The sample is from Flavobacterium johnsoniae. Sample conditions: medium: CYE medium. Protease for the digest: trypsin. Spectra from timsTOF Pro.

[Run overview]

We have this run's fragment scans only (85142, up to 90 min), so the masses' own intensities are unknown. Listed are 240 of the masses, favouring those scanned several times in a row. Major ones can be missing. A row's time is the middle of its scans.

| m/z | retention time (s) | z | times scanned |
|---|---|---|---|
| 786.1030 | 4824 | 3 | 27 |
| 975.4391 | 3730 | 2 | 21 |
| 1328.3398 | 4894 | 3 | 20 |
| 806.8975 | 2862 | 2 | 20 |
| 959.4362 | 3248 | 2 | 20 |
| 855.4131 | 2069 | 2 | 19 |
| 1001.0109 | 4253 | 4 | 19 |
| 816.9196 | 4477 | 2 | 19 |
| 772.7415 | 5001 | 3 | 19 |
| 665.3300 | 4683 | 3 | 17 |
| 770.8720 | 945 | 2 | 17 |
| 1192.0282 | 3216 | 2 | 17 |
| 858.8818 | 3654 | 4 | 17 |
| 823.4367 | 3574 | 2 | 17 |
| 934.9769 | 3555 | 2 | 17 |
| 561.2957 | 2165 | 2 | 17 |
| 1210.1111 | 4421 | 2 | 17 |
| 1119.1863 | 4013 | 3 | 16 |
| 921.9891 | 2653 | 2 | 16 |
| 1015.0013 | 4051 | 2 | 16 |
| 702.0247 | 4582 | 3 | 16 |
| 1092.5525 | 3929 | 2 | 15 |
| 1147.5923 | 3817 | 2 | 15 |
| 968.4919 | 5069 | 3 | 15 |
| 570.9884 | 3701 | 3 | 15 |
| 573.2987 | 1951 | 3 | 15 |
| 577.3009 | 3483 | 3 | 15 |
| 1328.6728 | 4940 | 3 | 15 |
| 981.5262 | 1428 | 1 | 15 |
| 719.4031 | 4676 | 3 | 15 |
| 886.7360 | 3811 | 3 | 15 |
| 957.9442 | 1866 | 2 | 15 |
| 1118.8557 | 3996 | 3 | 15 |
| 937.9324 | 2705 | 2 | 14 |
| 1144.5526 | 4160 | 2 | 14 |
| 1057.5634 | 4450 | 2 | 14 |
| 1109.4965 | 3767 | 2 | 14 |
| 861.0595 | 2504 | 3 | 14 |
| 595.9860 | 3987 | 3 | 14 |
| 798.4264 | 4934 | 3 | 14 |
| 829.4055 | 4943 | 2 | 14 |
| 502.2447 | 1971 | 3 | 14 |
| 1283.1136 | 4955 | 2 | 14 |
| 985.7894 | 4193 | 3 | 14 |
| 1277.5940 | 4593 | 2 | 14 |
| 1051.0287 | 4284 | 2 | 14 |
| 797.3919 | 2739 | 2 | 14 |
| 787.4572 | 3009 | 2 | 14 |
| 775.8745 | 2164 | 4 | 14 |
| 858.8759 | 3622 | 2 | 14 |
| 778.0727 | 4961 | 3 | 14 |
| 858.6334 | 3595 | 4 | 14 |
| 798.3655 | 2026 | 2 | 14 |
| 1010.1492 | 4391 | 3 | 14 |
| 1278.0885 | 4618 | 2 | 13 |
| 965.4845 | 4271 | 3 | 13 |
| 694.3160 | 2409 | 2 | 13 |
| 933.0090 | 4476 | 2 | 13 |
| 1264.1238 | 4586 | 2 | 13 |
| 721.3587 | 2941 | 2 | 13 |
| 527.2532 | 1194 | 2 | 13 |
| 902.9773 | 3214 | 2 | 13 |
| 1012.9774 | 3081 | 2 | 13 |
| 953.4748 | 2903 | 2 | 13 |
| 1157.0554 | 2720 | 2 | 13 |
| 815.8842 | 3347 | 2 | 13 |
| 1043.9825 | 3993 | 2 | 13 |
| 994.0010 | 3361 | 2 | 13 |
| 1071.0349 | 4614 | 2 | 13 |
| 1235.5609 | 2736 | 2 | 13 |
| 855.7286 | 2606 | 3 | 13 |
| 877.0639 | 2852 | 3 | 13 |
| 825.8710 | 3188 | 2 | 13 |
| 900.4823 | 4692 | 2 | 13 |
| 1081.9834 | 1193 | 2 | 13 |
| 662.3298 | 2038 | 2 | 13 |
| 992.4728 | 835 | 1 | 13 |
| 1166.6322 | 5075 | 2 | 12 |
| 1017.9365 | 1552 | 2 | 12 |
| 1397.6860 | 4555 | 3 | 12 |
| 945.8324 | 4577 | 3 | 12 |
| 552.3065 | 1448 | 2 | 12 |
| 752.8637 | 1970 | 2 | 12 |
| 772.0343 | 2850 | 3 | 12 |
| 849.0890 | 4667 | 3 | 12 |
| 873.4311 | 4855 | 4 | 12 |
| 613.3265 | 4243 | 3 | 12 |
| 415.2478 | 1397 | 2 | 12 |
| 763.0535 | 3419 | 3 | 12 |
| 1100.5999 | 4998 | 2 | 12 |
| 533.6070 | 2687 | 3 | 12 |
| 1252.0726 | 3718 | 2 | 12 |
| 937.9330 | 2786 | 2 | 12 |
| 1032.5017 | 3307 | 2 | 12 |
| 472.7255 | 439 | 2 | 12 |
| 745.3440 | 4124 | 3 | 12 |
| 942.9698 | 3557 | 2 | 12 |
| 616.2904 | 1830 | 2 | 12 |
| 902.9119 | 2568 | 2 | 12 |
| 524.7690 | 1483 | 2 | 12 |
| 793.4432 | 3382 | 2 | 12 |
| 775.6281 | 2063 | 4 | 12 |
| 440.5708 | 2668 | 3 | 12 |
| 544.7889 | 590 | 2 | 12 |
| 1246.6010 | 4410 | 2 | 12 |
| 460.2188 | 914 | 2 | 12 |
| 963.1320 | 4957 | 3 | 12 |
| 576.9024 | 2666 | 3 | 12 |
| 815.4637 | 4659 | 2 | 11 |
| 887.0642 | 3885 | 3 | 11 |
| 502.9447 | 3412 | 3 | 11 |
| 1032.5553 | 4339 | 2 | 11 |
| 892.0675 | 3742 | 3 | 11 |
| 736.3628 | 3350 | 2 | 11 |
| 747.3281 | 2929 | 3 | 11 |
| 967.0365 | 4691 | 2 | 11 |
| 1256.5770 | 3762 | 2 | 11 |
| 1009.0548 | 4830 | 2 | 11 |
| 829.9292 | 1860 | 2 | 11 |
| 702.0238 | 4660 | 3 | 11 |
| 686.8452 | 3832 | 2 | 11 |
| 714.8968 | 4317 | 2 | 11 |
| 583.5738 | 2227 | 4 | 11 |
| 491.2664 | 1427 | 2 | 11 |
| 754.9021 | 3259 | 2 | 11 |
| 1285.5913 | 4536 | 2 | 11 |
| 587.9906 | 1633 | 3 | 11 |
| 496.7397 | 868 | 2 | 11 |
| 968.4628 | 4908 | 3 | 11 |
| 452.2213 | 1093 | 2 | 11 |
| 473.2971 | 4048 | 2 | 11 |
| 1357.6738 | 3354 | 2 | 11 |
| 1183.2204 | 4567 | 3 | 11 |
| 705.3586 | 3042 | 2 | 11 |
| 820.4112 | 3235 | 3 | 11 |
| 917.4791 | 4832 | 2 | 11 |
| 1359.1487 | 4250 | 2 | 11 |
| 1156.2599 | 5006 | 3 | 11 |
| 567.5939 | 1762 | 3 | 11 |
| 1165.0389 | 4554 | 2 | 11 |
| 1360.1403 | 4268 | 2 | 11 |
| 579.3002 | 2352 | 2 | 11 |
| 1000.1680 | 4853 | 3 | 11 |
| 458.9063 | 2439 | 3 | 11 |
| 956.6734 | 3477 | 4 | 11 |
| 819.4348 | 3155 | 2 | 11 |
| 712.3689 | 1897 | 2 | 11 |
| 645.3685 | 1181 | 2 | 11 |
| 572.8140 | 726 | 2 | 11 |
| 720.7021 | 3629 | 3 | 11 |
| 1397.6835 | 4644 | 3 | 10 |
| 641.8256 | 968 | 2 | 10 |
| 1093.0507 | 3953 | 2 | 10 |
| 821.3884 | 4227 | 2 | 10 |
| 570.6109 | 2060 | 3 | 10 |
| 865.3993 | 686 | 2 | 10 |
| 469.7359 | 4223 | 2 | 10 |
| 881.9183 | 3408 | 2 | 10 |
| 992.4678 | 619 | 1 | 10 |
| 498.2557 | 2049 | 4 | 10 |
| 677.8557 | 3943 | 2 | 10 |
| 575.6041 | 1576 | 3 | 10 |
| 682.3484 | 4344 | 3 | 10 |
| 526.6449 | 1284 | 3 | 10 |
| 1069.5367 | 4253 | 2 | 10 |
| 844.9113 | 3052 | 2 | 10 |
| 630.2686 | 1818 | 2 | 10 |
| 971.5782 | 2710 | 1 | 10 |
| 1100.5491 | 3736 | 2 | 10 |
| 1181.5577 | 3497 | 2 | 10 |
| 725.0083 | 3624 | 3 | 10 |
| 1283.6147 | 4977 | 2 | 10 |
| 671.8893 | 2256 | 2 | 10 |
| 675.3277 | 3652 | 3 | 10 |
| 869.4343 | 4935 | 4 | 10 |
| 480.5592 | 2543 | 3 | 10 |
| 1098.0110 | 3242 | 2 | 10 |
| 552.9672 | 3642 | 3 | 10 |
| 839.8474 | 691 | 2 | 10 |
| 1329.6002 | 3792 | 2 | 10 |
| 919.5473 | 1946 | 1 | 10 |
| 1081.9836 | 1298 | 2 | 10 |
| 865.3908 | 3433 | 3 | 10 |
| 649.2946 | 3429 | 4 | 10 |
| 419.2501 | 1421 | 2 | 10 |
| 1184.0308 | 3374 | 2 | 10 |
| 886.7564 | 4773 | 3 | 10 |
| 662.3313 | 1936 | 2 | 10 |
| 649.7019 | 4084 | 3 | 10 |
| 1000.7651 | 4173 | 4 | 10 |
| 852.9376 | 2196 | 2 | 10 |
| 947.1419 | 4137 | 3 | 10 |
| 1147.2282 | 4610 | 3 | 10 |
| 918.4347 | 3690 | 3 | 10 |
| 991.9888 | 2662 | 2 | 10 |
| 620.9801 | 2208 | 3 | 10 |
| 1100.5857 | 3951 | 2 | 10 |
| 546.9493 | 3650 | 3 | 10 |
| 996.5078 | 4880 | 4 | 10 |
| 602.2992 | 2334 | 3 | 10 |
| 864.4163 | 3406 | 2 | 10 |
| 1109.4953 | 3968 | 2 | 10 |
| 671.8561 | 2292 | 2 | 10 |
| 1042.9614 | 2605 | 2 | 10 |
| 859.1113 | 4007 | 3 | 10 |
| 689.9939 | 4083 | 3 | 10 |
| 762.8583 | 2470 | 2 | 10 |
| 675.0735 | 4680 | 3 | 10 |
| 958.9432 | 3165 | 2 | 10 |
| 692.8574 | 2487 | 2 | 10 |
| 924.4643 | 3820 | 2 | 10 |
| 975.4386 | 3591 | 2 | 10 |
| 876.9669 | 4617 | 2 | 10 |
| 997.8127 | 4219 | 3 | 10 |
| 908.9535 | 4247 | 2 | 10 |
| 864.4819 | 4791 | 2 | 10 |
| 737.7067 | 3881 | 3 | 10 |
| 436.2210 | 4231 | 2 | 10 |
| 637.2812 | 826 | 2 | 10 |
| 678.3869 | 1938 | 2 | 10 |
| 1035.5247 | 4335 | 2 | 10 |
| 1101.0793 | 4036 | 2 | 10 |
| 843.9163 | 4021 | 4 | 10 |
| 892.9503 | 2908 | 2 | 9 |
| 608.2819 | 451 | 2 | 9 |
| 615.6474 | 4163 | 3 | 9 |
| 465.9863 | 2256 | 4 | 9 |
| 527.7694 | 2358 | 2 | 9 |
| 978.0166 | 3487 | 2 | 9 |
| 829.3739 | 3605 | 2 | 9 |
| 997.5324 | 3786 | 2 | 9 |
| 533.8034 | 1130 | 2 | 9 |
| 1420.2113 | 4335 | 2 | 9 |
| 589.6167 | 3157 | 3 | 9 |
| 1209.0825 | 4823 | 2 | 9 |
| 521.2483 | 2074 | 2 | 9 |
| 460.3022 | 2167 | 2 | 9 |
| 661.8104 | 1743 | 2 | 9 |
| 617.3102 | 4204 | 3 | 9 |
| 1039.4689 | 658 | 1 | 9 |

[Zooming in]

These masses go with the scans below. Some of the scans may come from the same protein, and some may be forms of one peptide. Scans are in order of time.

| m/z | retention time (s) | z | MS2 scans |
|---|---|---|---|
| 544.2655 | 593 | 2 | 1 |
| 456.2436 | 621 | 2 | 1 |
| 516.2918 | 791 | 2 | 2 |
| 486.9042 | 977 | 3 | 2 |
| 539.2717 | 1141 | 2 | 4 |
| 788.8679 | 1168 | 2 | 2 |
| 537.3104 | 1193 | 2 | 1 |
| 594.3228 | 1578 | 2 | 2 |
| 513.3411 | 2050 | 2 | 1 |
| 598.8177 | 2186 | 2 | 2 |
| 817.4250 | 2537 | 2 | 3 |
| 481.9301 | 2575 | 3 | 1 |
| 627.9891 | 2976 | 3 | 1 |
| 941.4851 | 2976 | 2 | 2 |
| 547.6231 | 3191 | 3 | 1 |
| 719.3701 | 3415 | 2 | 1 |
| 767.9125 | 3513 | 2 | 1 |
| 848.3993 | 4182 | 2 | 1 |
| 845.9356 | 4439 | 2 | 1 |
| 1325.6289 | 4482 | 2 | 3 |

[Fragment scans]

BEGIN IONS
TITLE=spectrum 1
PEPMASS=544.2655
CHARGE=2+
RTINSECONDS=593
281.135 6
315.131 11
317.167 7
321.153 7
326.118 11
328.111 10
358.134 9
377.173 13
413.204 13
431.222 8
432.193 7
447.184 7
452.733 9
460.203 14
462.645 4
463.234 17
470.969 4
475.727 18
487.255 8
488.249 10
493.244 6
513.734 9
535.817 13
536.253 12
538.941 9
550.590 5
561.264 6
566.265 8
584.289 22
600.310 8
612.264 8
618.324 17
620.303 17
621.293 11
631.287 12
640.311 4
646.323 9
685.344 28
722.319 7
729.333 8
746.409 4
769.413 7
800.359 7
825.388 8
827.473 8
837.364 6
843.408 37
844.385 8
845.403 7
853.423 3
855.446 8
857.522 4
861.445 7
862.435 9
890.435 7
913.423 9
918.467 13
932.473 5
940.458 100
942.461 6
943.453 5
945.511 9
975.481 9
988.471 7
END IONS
Top hit: FPGTTGNTHR
Confidence in the match: almost certain
Could also be: -
Source protein: Fjo19 (fjo19, Q8KRN5)
Annotation: 413.204 y8-H2O++; 561.264 b6; 584.289 y5; 685.344 y6; 825.388 y8-H2O; 843.408 y8; 913.423 b9; 940.458 y9

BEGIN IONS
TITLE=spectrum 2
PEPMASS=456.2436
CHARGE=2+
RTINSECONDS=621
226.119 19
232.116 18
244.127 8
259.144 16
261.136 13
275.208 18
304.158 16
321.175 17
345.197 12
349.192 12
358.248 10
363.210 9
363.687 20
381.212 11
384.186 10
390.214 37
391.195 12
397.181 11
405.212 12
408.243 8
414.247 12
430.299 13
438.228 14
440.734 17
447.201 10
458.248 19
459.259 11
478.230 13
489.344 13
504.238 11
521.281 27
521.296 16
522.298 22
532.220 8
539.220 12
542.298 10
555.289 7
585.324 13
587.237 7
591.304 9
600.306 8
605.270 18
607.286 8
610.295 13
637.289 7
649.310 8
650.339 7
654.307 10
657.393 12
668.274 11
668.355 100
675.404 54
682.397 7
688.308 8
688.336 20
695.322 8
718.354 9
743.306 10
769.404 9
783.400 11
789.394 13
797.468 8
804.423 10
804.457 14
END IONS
Top hit: DKFTVSSK
Confidence in the match: more likely than not
Could also be: -
Source protein: UvrABC system protein A (SAMN05444388_11426, A0A1M5UK94), if the peptide is right
Annotation: 226.119 b2-H2O; 244.127 b2; 321.175 y3; 390.214 y7-NH3++; 391.195 b3; 521.296 y5; 591.304 b5; 650.339 y6-H2O; 668.355 y6

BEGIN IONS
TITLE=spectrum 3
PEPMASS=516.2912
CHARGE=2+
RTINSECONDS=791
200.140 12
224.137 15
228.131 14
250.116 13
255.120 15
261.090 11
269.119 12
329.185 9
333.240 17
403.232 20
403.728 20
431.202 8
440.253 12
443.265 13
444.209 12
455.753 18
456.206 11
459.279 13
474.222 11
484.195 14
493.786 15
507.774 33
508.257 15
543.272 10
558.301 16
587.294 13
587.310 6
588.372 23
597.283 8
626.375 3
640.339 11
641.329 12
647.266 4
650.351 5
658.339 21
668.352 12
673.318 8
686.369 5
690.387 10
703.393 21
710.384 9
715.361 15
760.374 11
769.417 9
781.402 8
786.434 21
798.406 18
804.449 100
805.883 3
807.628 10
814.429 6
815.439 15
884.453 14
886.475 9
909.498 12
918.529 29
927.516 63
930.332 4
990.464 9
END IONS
Top hit: NITDKELAK
Confidence in the match: almost certain
Could also be: -
Source protein: DNA 3'-5' helicase (Fjoh_3773, A5FDD0)
Annotation: 200.140 a2; 228.131 b2; 329.185 b3; 444.209 b4; 474.222 int. TDKE; 507.774 parent-NH3++; 588.372 y5; 686.369 y6-NH3; 703.393 y6; 786.434 y7-H2O; 804.449 y7; 814.429 b7

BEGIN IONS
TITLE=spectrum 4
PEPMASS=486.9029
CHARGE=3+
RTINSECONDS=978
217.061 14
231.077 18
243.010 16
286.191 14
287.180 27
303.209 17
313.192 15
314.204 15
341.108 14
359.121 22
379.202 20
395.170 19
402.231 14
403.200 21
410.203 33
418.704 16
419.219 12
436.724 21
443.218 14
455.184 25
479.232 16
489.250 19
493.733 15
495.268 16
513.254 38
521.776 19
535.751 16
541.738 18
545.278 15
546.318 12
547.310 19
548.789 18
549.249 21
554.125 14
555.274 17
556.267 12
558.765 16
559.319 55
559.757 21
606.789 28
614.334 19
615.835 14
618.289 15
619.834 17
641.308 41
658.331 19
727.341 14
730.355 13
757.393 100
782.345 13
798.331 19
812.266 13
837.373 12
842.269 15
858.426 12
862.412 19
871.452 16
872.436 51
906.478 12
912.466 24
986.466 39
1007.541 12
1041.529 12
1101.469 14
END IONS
Top hit: MVIEDNPDNQKR
Confidence in the match: highly likely
Could also be: -
Source protein: UvrABC system protein A (SAMN05444388_11426, A0A1M5UK94)
Annotation: 286.191 y2-NH3; 303.209 y2; 379.202 y6++; 410.203 y10+++; 493.733 y8++; 549.249 y9-H2O++; 757.393 y6; 782.345 b7-NH3; 871.452 y7; 986.466 y8

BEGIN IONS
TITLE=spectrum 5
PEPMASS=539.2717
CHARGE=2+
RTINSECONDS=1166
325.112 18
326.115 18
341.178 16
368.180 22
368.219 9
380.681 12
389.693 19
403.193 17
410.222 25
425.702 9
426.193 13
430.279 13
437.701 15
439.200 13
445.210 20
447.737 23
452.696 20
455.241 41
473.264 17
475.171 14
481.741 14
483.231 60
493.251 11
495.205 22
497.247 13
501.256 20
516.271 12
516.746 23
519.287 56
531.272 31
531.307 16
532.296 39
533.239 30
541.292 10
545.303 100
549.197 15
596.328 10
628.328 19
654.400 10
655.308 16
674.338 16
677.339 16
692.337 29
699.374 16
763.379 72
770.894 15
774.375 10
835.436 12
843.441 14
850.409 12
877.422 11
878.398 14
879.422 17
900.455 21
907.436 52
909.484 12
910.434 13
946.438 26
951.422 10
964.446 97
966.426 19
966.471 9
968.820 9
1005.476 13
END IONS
Top hit: IGGSAM[Oxidation]DAIAR
Confidence in the match: almost certain
Could also be: -
Source protein: ATP synthase subunit c (atpE, A0A1B2TZ51)
Annotation: 425.702 y8++; 430.279 y4; 445.210 y9-H2O++; 533.239 b6; 545.303 y5; 655.308 b8-CH4SO; 674.338 y6-H2O; 692.337 y6; 699.374 y7-CH4SO; 763.379 y7; 850.409 y8; 900.455 y10-CH4SO; 907.436 y9; 946.438 y10-H2O; 964.446 y10

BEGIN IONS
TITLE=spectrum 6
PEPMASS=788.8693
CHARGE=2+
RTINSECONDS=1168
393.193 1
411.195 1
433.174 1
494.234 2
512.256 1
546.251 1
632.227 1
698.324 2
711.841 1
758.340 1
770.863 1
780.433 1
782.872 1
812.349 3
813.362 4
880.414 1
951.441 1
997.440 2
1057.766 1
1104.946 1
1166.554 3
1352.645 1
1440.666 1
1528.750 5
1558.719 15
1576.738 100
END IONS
Top hit: YGEYLEGIGGAEYR
Confidence in the match: about even
Could also be: -
Source protein: tRNA (Cmo5U34)-methyltransferase (SAMN05444388_102148, A0A1M5ILS1), if the peptide is right
Annotation: 698.324 y13-H2O++; 812.349 b7; 951.441 y9; 1576.738 parent

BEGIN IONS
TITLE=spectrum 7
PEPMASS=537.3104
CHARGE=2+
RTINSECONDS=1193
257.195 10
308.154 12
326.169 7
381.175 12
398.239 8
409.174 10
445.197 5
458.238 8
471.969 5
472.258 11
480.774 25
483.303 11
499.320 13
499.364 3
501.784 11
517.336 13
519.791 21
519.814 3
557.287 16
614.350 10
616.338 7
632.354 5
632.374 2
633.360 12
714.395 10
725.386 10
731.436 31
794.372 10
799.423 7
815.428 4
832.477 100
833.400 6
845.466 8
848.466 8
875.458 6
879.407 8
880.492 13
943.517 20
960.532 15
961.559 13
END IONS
Top hit: IQTVDLEKK
Confidence in the match: highly likely
Could also be: -
Source protein: DNA 3'-5' helicase (Fjoh_3773, A5FDD0)
Annotation: 257.195 y2-H2O; 326.169 b3-NH3; 472.258 y8-NH3++; 480.774 y8++; 499.320 y4-H2O; 517.336 y4; 557.287 b5; 614.350 y5-H2O; 632.354 y5; 714.395 y6-NH3; 731.436 y6; 799.423 b7; 832.477 y7; 943.517 y8-NH3; 960.532 y8

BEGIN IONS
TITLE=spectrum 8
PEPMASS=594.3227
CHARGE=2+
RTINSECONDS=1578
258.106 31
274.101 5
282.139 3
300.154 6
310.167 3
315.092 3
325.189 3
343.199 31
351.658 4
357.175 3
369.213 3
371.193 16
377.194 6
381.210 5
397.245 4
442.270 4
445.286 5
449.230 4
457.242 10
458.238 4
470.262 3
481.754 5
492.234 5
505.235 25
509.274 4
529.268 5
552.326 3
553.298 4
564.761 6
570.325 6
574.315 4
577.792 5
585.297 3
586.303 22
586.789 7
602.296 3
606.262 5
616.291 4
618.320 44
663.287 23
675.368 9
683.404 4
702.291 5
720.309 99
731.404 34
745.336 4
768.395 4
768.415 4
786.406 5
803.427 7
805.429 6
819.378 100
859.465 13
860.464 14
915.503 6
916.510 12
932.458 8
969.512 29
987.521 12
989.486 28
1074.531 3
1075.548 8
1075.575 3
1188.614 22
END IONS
Top hit: LSQQIIENSR
Confidence in the match: almost certain
Could also be: -
Source protein: DNA 3'-5' helicase (Fjoh_3773, A5FDD0)
Annotation: 357.175 int. IEN; 457.242 b4; 505.235 y4; 529.268 y9-NH3++; 553.298 b5-NH3; 570.325 b5; 618.320 y5; 683.404 b6; 731.404 y6; 859.465 y7; 860.464 y7 13C; 969.512 y8-H2O; 987.521 y8
Probable second peptide in the scan: AEGIVGGNAMDR/2 at m/z 595.29, with 258.106 b3; 371.193 b4; 470.262 b5; 606.262 y5; 663.287 y6; 720.309 y7; 819.378 y8; 932.458 y9; 989.486 y10

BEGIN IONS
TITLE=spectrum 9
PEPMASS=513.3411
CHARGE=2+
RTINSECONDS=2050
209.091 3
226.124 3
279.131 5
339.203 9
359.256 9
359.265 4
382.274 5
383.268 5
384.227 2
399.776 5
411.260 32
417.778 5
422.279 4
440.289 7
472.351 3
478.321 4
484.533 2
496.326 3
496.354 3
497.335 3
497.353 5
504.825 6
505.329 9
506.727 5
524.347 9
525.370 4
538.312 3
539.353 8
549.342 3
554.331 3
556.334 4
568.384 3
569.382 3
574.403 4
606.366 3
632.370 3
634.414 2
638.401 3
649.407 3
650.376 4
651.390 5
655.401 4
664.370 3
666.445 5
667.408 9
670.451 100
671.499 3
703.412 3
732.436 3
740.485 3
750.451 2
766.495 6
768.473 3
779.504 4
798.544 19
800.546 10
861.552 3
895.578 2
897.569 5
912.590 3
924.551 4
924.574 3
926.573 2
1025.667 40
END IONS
Top hit: LNKPTIVLK
Confidence in the match: almost certain
Could also be: -
Source protein: Hypothetical lipoprotein (Fjoh_0663, A5FM71)
Annotation: 339.203 b3-NH3; 359.265 y3; 399.776 y7++; 411.260 int. PTIV; 440.289 b8++; 472.351 y4; 504.825 parent-NH3++; 524.347 int. PTIVL; 554.331 b5; 649.407 b6-H2O; 667.408 b6; 670.451 y6; 766.495 b7; 798.544 y7; 861.552 b8-H2O; 912.590 y8; 1025.667 parent

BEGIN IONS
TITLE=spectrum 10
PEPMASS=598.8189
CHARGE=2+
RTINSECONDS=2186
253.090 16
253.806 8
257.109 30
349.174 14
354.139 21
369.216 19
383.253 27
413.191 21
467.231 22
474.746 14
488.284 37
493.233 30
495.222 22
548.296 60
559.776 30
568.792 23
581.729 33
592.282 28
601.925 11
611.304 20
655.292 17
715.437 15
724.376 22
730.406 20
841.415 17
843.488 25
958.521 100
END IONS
Top hit: THDIEIVVDR
Confidence in the match: almost certain
Could also be: -
Source protein: UvrABC system protein A (SAMN05444388_11426, A0A1M5UK94)
Annotation: 354.139 b3; 467.231 b4; 488.284 y4; 495.222 int. HDIE; 548.296 y9++; 730.406 y6; 843.488 y7; 958.521 y8

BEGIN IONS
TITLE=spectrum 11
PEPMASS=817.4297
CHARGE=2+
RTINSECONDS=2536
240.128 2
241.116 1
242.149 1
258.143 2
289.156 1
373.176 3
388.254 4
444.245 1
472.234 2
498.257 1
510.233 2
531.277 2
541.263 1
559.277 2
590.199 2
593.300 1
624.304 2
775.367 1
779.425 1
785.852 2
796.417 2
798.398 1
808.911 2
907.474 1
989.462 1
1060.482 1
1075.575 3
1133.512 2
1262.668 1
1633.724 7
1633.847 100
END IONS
Top hit: KEDVSPAQYDLIQK
Confidence in the match: almost certain
Could also be: -
Source protein: Uncharacterized protein (Fjoh_2853, A5FFZ4)
Annotation: 241.116 b2-NH3; 258.143 b2; 373.176 b3; 388.254 y3; 444.245 a4; 472.234 b4; 531.277 a5; 541.263 b5-H2O; 559.277 b5; 779.425 y6; 808.911 parent-NH3++; 907.474 y7; 1075.575 y9; 1133.512 b10

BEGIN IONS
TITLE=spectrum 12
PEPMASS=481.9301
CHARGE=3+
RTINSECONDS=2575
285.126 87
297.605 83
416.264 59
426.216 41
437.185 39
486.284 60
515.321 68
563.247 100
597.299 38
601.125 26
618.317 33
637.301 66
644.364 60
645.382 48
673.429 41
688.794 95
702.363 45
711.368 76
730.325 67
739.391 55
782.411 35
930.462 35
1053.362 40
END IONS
Top hit: LDKDNTIEVLGAR
Confidence in the match: highly likely
Could also be: -
Source protein: UvrABC system protein A (SAMN05444388_11426, A0A1M5UK94)
Annotation: 416.264 y4; 515.321 y5; 644.364 y6; 782.411 b7-H2O

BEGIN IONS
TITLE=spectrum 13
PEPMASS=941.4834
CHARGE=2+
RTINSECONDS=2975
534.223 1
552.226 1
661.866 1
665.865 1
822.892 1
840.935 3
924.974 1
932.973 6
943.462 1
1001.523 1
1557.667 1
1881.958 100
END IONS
Top hit: TTFSDKTNQIEVSLNGK
Confidence in the match: about even
Could also be: -
Source protein: Uncharacterized protein (Fjoh_2853, A5FFZ4), if the peptide is right
Annotation: 534.223 b5-H2O; 552.226 b5; 665.865 y12++; 932.973 parent-NH3++; 1881.958 parent

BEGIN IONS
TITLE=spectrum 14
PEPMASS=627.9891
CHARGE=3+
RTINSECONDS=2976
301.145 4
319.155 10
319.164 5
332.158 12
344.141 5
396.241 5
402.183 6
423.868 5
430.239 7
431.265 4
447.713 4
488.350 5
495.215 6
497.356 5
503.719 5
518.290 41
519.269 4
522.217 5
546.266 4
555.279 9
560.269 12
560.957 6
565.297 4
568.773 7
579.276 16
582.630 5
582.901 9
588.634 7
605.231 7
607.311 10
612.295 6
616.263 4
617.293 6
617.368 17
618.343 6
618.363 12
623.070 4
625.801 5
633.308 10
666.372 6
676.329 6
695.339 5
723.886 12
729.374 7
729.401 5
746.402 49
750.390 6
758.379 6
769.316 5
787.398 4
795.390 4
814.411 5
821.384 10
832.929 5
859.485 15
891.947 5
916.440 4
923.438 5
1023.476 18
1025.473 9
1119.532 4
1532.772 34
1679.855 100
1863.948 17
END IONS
Top hit: TTFSDKTNQIEVSLNGK
Confidence in the match: highly likely
Could also be: -
Source protein: Uncharacterized protein (Fjoh_2853, A5FFZ4)
Annotation: 332.158 b3-H2O; 430.239 y8++; 431.265 y4; 503.719 b9-NH3++; 518.290 y5; 560.269 b10-NH3++; 568.773 b10++; 617.368 y6; 633.308 b11++; 729.374 y7-NH3; 746.402 y7; 758.379 y14-NH3++; 859.485 y8; 1023.476 b9; 1119.532 b10-NH3; 1532.772 y14; 1679.855 y15

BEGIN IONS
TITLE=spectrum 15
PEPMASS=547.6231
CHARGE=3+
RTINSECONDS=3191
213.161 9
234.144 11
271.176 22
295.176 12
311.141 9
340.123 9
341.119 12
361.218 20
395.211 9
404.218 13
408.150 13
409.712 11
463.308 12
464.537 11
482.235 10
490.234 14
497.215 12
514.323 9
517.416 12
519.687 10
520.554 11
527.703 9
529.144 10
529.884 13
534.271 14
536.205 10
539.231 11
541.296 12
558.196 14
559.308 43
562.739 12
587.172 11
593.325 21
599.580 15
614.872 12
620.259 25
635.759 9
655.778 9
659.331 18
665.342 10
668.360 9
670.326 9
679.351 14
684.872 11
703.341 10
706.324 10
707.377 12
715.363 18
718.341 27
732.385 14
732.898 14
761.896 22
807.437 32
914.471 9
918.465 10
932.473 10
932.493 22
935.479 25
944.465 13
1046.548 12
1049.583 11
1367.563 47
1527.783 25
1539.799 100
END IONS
Top hit: IVLHTQDQFPDISK
Confidence in the match: almost certain
Could also be: -
Source protein: Arginase family enzyme (SAMN05444388_10144, A0A1M5FPU6)
Annotation: 213.161 b2; 234.144 y2; 395.211 b7-H2O++; 404.218 b7++; 463.308 b4; 541.296 y5-H2O; 559.308 y5; 807.437 b7; 918.465 b8-NH3; 935.479 b8; 1527.783 y13

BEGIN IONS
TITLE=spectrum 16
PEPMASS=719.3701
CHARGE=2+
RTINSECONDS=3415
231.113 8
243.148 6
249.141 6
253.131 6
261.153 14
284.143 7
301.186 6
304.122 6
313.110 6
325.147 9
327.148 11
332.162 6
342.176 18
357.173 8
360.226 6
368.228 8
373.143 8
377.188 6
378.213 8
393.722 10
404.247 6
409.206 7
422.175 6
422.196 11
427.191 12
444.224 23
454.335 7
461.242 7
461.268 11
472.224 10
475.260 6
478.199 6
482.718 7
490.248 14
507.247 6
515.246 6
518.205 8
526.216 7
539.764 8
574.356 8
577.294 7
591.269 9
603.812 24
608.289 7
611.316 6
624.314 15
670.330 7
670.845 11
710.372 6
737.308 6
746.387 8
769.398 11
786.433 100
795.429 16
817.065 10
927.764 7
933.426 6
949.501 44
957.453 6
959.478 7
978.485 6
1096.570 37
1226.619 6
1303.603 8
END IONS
Top hit: VNQFYPDITVNK
Confidence in the match: almost certain
Could also be: -
Source protein: Uncharacterized protein (Fjoh_2853, A5FFZ4)
Annotation: 261.153 y2; 325.147 b3-NH3; 342.176 b3; 360.226 y3; 393.722 y7++; 461.268 y4; 472.224 b4-NH3; 475.260 y8++; 574.356 y5; 603.812 y10-H2O++; 710.372 parent-H2O++; 769.398 y7-NH3; 786.433 y7; 949.501 y8; 959.478 b8-H2O; 1096.570 y9

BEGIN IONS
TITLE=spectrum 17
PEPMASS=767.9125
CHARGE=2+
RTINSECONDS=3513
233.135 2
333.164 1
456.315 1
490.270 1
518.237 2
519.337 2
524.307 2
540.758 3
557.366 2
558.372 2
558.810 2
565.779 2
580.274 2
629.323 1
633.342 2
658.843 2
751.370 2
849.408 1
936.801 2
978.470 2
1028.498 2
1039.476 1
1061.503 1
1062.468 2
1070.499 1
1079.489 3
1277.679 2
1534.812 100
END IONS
Top hit: DRFTLDTETPLVK
Confidence in the match: highly likely
Could also be: -
Source protein: Hypothetical lipoprotein (Fjoh_0663, A5FM71)
Annotation: 456.315 y4; 557.366 y5; 558.810 y10++; 580.274 b10-NH3++; 633.342 b5; 849.408 b7; 978.470 b8; 1061.503 b9-H2O; 1062.468 b9-NH3; 1079.489 b9; 1534.812 parent

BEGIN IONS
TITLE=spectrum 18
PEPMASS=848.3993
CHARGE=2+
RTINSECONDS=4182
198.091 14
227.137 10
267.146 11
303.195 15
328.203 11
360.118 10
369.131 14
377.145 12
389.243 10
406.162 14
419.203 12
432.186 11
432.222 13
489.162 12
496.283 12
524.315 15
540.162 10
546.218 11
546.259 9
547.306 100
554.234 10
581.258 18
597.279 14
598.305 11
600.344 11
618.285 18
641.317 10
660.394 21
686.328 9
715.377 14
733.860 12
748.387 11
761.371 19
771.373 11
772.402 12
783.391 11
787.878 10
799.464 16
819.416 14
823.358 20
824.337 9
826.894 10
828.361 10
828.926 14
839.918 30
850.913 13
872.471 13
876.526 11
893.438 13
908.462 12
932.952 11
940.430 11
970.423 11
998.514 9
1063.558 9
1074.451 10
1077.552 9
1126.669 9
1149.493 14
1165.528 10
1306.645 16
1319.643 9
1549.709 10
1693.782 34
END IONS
Top hit: NDFEESQWIASEIK
Confidence in the match: highly likely
Could also be: -
Source protein: DNA 3'-5' helicase (Fjoh_3773, A5FDD0)
Annotation: 360.118 b3-NH3; 377.145 b3; 389.243 y3; 406.162 int. FEE; 489.162 b4-NH3; 547.306 y5; 660.394 y6; 733.860 y12++; 1149.493 b9; 1319.643 y11; 1549.709 b13

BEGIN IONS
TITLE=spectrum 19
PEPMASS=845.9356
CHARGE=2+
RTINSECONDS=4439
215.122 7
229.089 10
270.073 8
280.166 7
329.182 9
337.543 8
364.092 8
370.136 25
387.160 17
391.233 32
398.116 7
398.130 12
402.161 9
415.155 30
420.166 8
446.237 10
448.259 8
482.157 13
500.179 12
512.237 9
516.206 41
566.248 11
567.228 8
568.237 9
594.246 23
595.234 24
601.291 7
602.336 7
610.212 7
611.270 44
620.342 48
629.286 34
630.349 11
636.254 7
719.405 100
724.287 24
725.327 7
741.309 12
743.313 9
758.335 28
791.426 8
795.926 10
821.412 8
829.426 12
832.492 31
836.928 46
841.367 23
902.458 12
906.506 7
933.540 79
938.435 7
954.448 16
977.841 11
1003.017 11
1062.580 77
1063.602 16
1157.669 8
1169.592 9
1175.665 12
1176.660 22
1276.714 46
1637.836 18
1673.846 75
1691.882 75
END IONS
Top hit: NNGETLETIVTQFPK
Confidence in the match: almost certain
Could also be: -
Source protein: Hypothetical lipoprotein (Fjoh_0663, A5FM71)
Annotation: 229.089 b2; 329.182 int. VTQ; 387.160 a4; 391.233 y3; 398.130 b4-NH3; 402.161 int. NGET; 415.155 b4; 516.206 b5; 601.291 a6; 602.336 y5-H2O; 611.270 b6-H2O; 620.342 y5; 629.286 b6; 630.349 y11-NH3++; 719.405 y6; 741.309 b7-NH3; 758.335 b7; 832.492 y7; 836.928 parent-H2O++; 841.367 b8-H2O; 933.540 y8; 954.448 b9-H2O; 1062.580 y9; 1157.669 y10-H2O; 1175.665 y10; 1276.714 y11

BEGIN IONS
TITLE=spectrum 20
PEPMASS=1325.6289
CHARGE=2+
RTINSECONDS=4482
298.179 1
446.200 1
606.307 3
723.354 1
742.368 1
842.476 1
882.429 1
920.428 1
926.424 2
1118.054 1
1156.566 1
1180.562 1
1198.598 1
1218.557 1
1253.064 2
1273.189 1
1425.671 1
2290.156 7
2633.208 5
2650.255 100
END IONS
Top hit: TITNFYADGTIIDSQQEFDLSGSK
Confidence in the match: highly likely
Could also be: -
Source protein: Uncharacterized protein (Fjoh_2853, A5FFZ4)
Annotation: 298.179 b3-H2O; 606.307 y6; 882.429 y8; 920.428 y17++; 926.424 b8; 1180.562 b11-NH3; 1218.557 y22++; 1425.671 b13; 2650.255 parent

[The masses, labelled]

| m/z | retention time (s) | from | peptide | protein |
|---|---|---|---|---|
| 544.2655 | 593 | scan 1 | FPGTTGNTHR | fjo19 |
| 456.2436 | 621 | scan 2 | DKFTVSSK (uncertain) | UvrABC system protein A (A0A1M5UK94), if the peptide is right |
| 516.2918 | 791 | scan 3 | NITDKELAK | DNA 3'-5' helicase (A5FDD0) |
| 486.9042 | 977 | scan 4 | MVIEDNPDNQKR | UvrABC system protein A (A0A1M5UK94) |
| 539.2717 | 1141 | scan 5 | IGGSAM[Oxidation]DAIAR | atpE |
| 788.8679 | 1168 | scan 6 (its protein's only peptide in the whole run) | YGEYLEGIGGAEYR (uncertain) | tRNA (Cmo5U34)-methyltransferase (A0A1M5ILS1), if the peptide is right (rests on one peptide) |
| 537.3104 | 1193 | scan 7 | IQTVDLEKK | DNA 3'-5' helicase (A5FDD0) |
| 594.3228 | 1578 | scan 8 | LSQQIIENSR | DNA 3'-5' helicase (A5FDD0) |
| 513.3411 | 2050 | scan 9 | LNKPTIVLK | Hypothetical lipoprotein (A5FM71) |
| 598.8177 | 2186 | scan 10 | THDIEIVVDR | UvrABC system protein A (A0A1M5UK94) |
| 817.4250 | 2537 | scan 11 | KEDVSPAQYDLIQK | Uncharacterized protein (A5FFZ4) |
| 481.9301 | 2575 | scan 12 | LDKDNTIEVLGAR | UvrABC system protein A (A0A1M5UK94) |
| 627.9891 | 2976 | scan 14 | TTFSDKTNQIEVSLNGK | Uncharacterized protein (A5FFZ4) |
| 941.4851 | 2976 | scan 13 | TTFSDKTNQIEVSLNGK (uncertain) | Uncharacterized protein (A5FFZ4), if the peptide is right |
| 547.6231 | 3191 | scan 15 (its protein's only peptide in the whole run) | IVLHTQDQFPDISK | Arginase family enzyme (A0A1M5FPU6) (rests on one peptide) |
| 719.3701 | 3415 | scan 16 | VNQFYPDITVNK | Uncharacterized protein (A5FFZ4) |
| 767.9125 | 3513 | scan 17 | DRFTLDTETPLVK | Hypothetical lipoprotein (A5FM71) |
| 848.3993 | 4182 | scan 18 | NDFEESQWIASEIK | DNA 3'-5' helicase (A5FDD0) |
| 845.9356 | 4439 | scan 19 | NNGETLETIVTQFPK | Hypothetical lipoprotein (A5FM71) |
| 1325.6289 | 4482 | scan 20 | TITNFYADGTIIDSQQEFDLSGSK | Uncharacterized protein (A5FFZ4) |

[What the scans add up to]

- Scans 3, 7, 8 and 18: 4 peptides of DNA 3'-5' helicase (Fjoh_3773, A5FDD0). These scans cover residues 328-341, 447-455, 643-652 and 682-690 of its 787 residues.
- Scans 4, 10 and 12: 3 peptides of UvrABC system protein A (SAMN05444388_11426, A0A1M5UK94). These scans cover residues 2-14 and 201-222 of its 943 residues. Scan 2 may belong here too.
- Scans 9, 17 and 19: 3 peptides of Hypothetical lipoprotein (Fjoh_0663, A5FM71). These scans cover residues 274-297 and 352-364 of its 562 residues.
- Scans 11, 14, 16 and 20: 4 peptides of Uncharacterized protein (Fjoh_2853, A5FFZ4). These scans cover residues 25-74 and 115-131 of its 139 residues. Scan 13 may belong here too.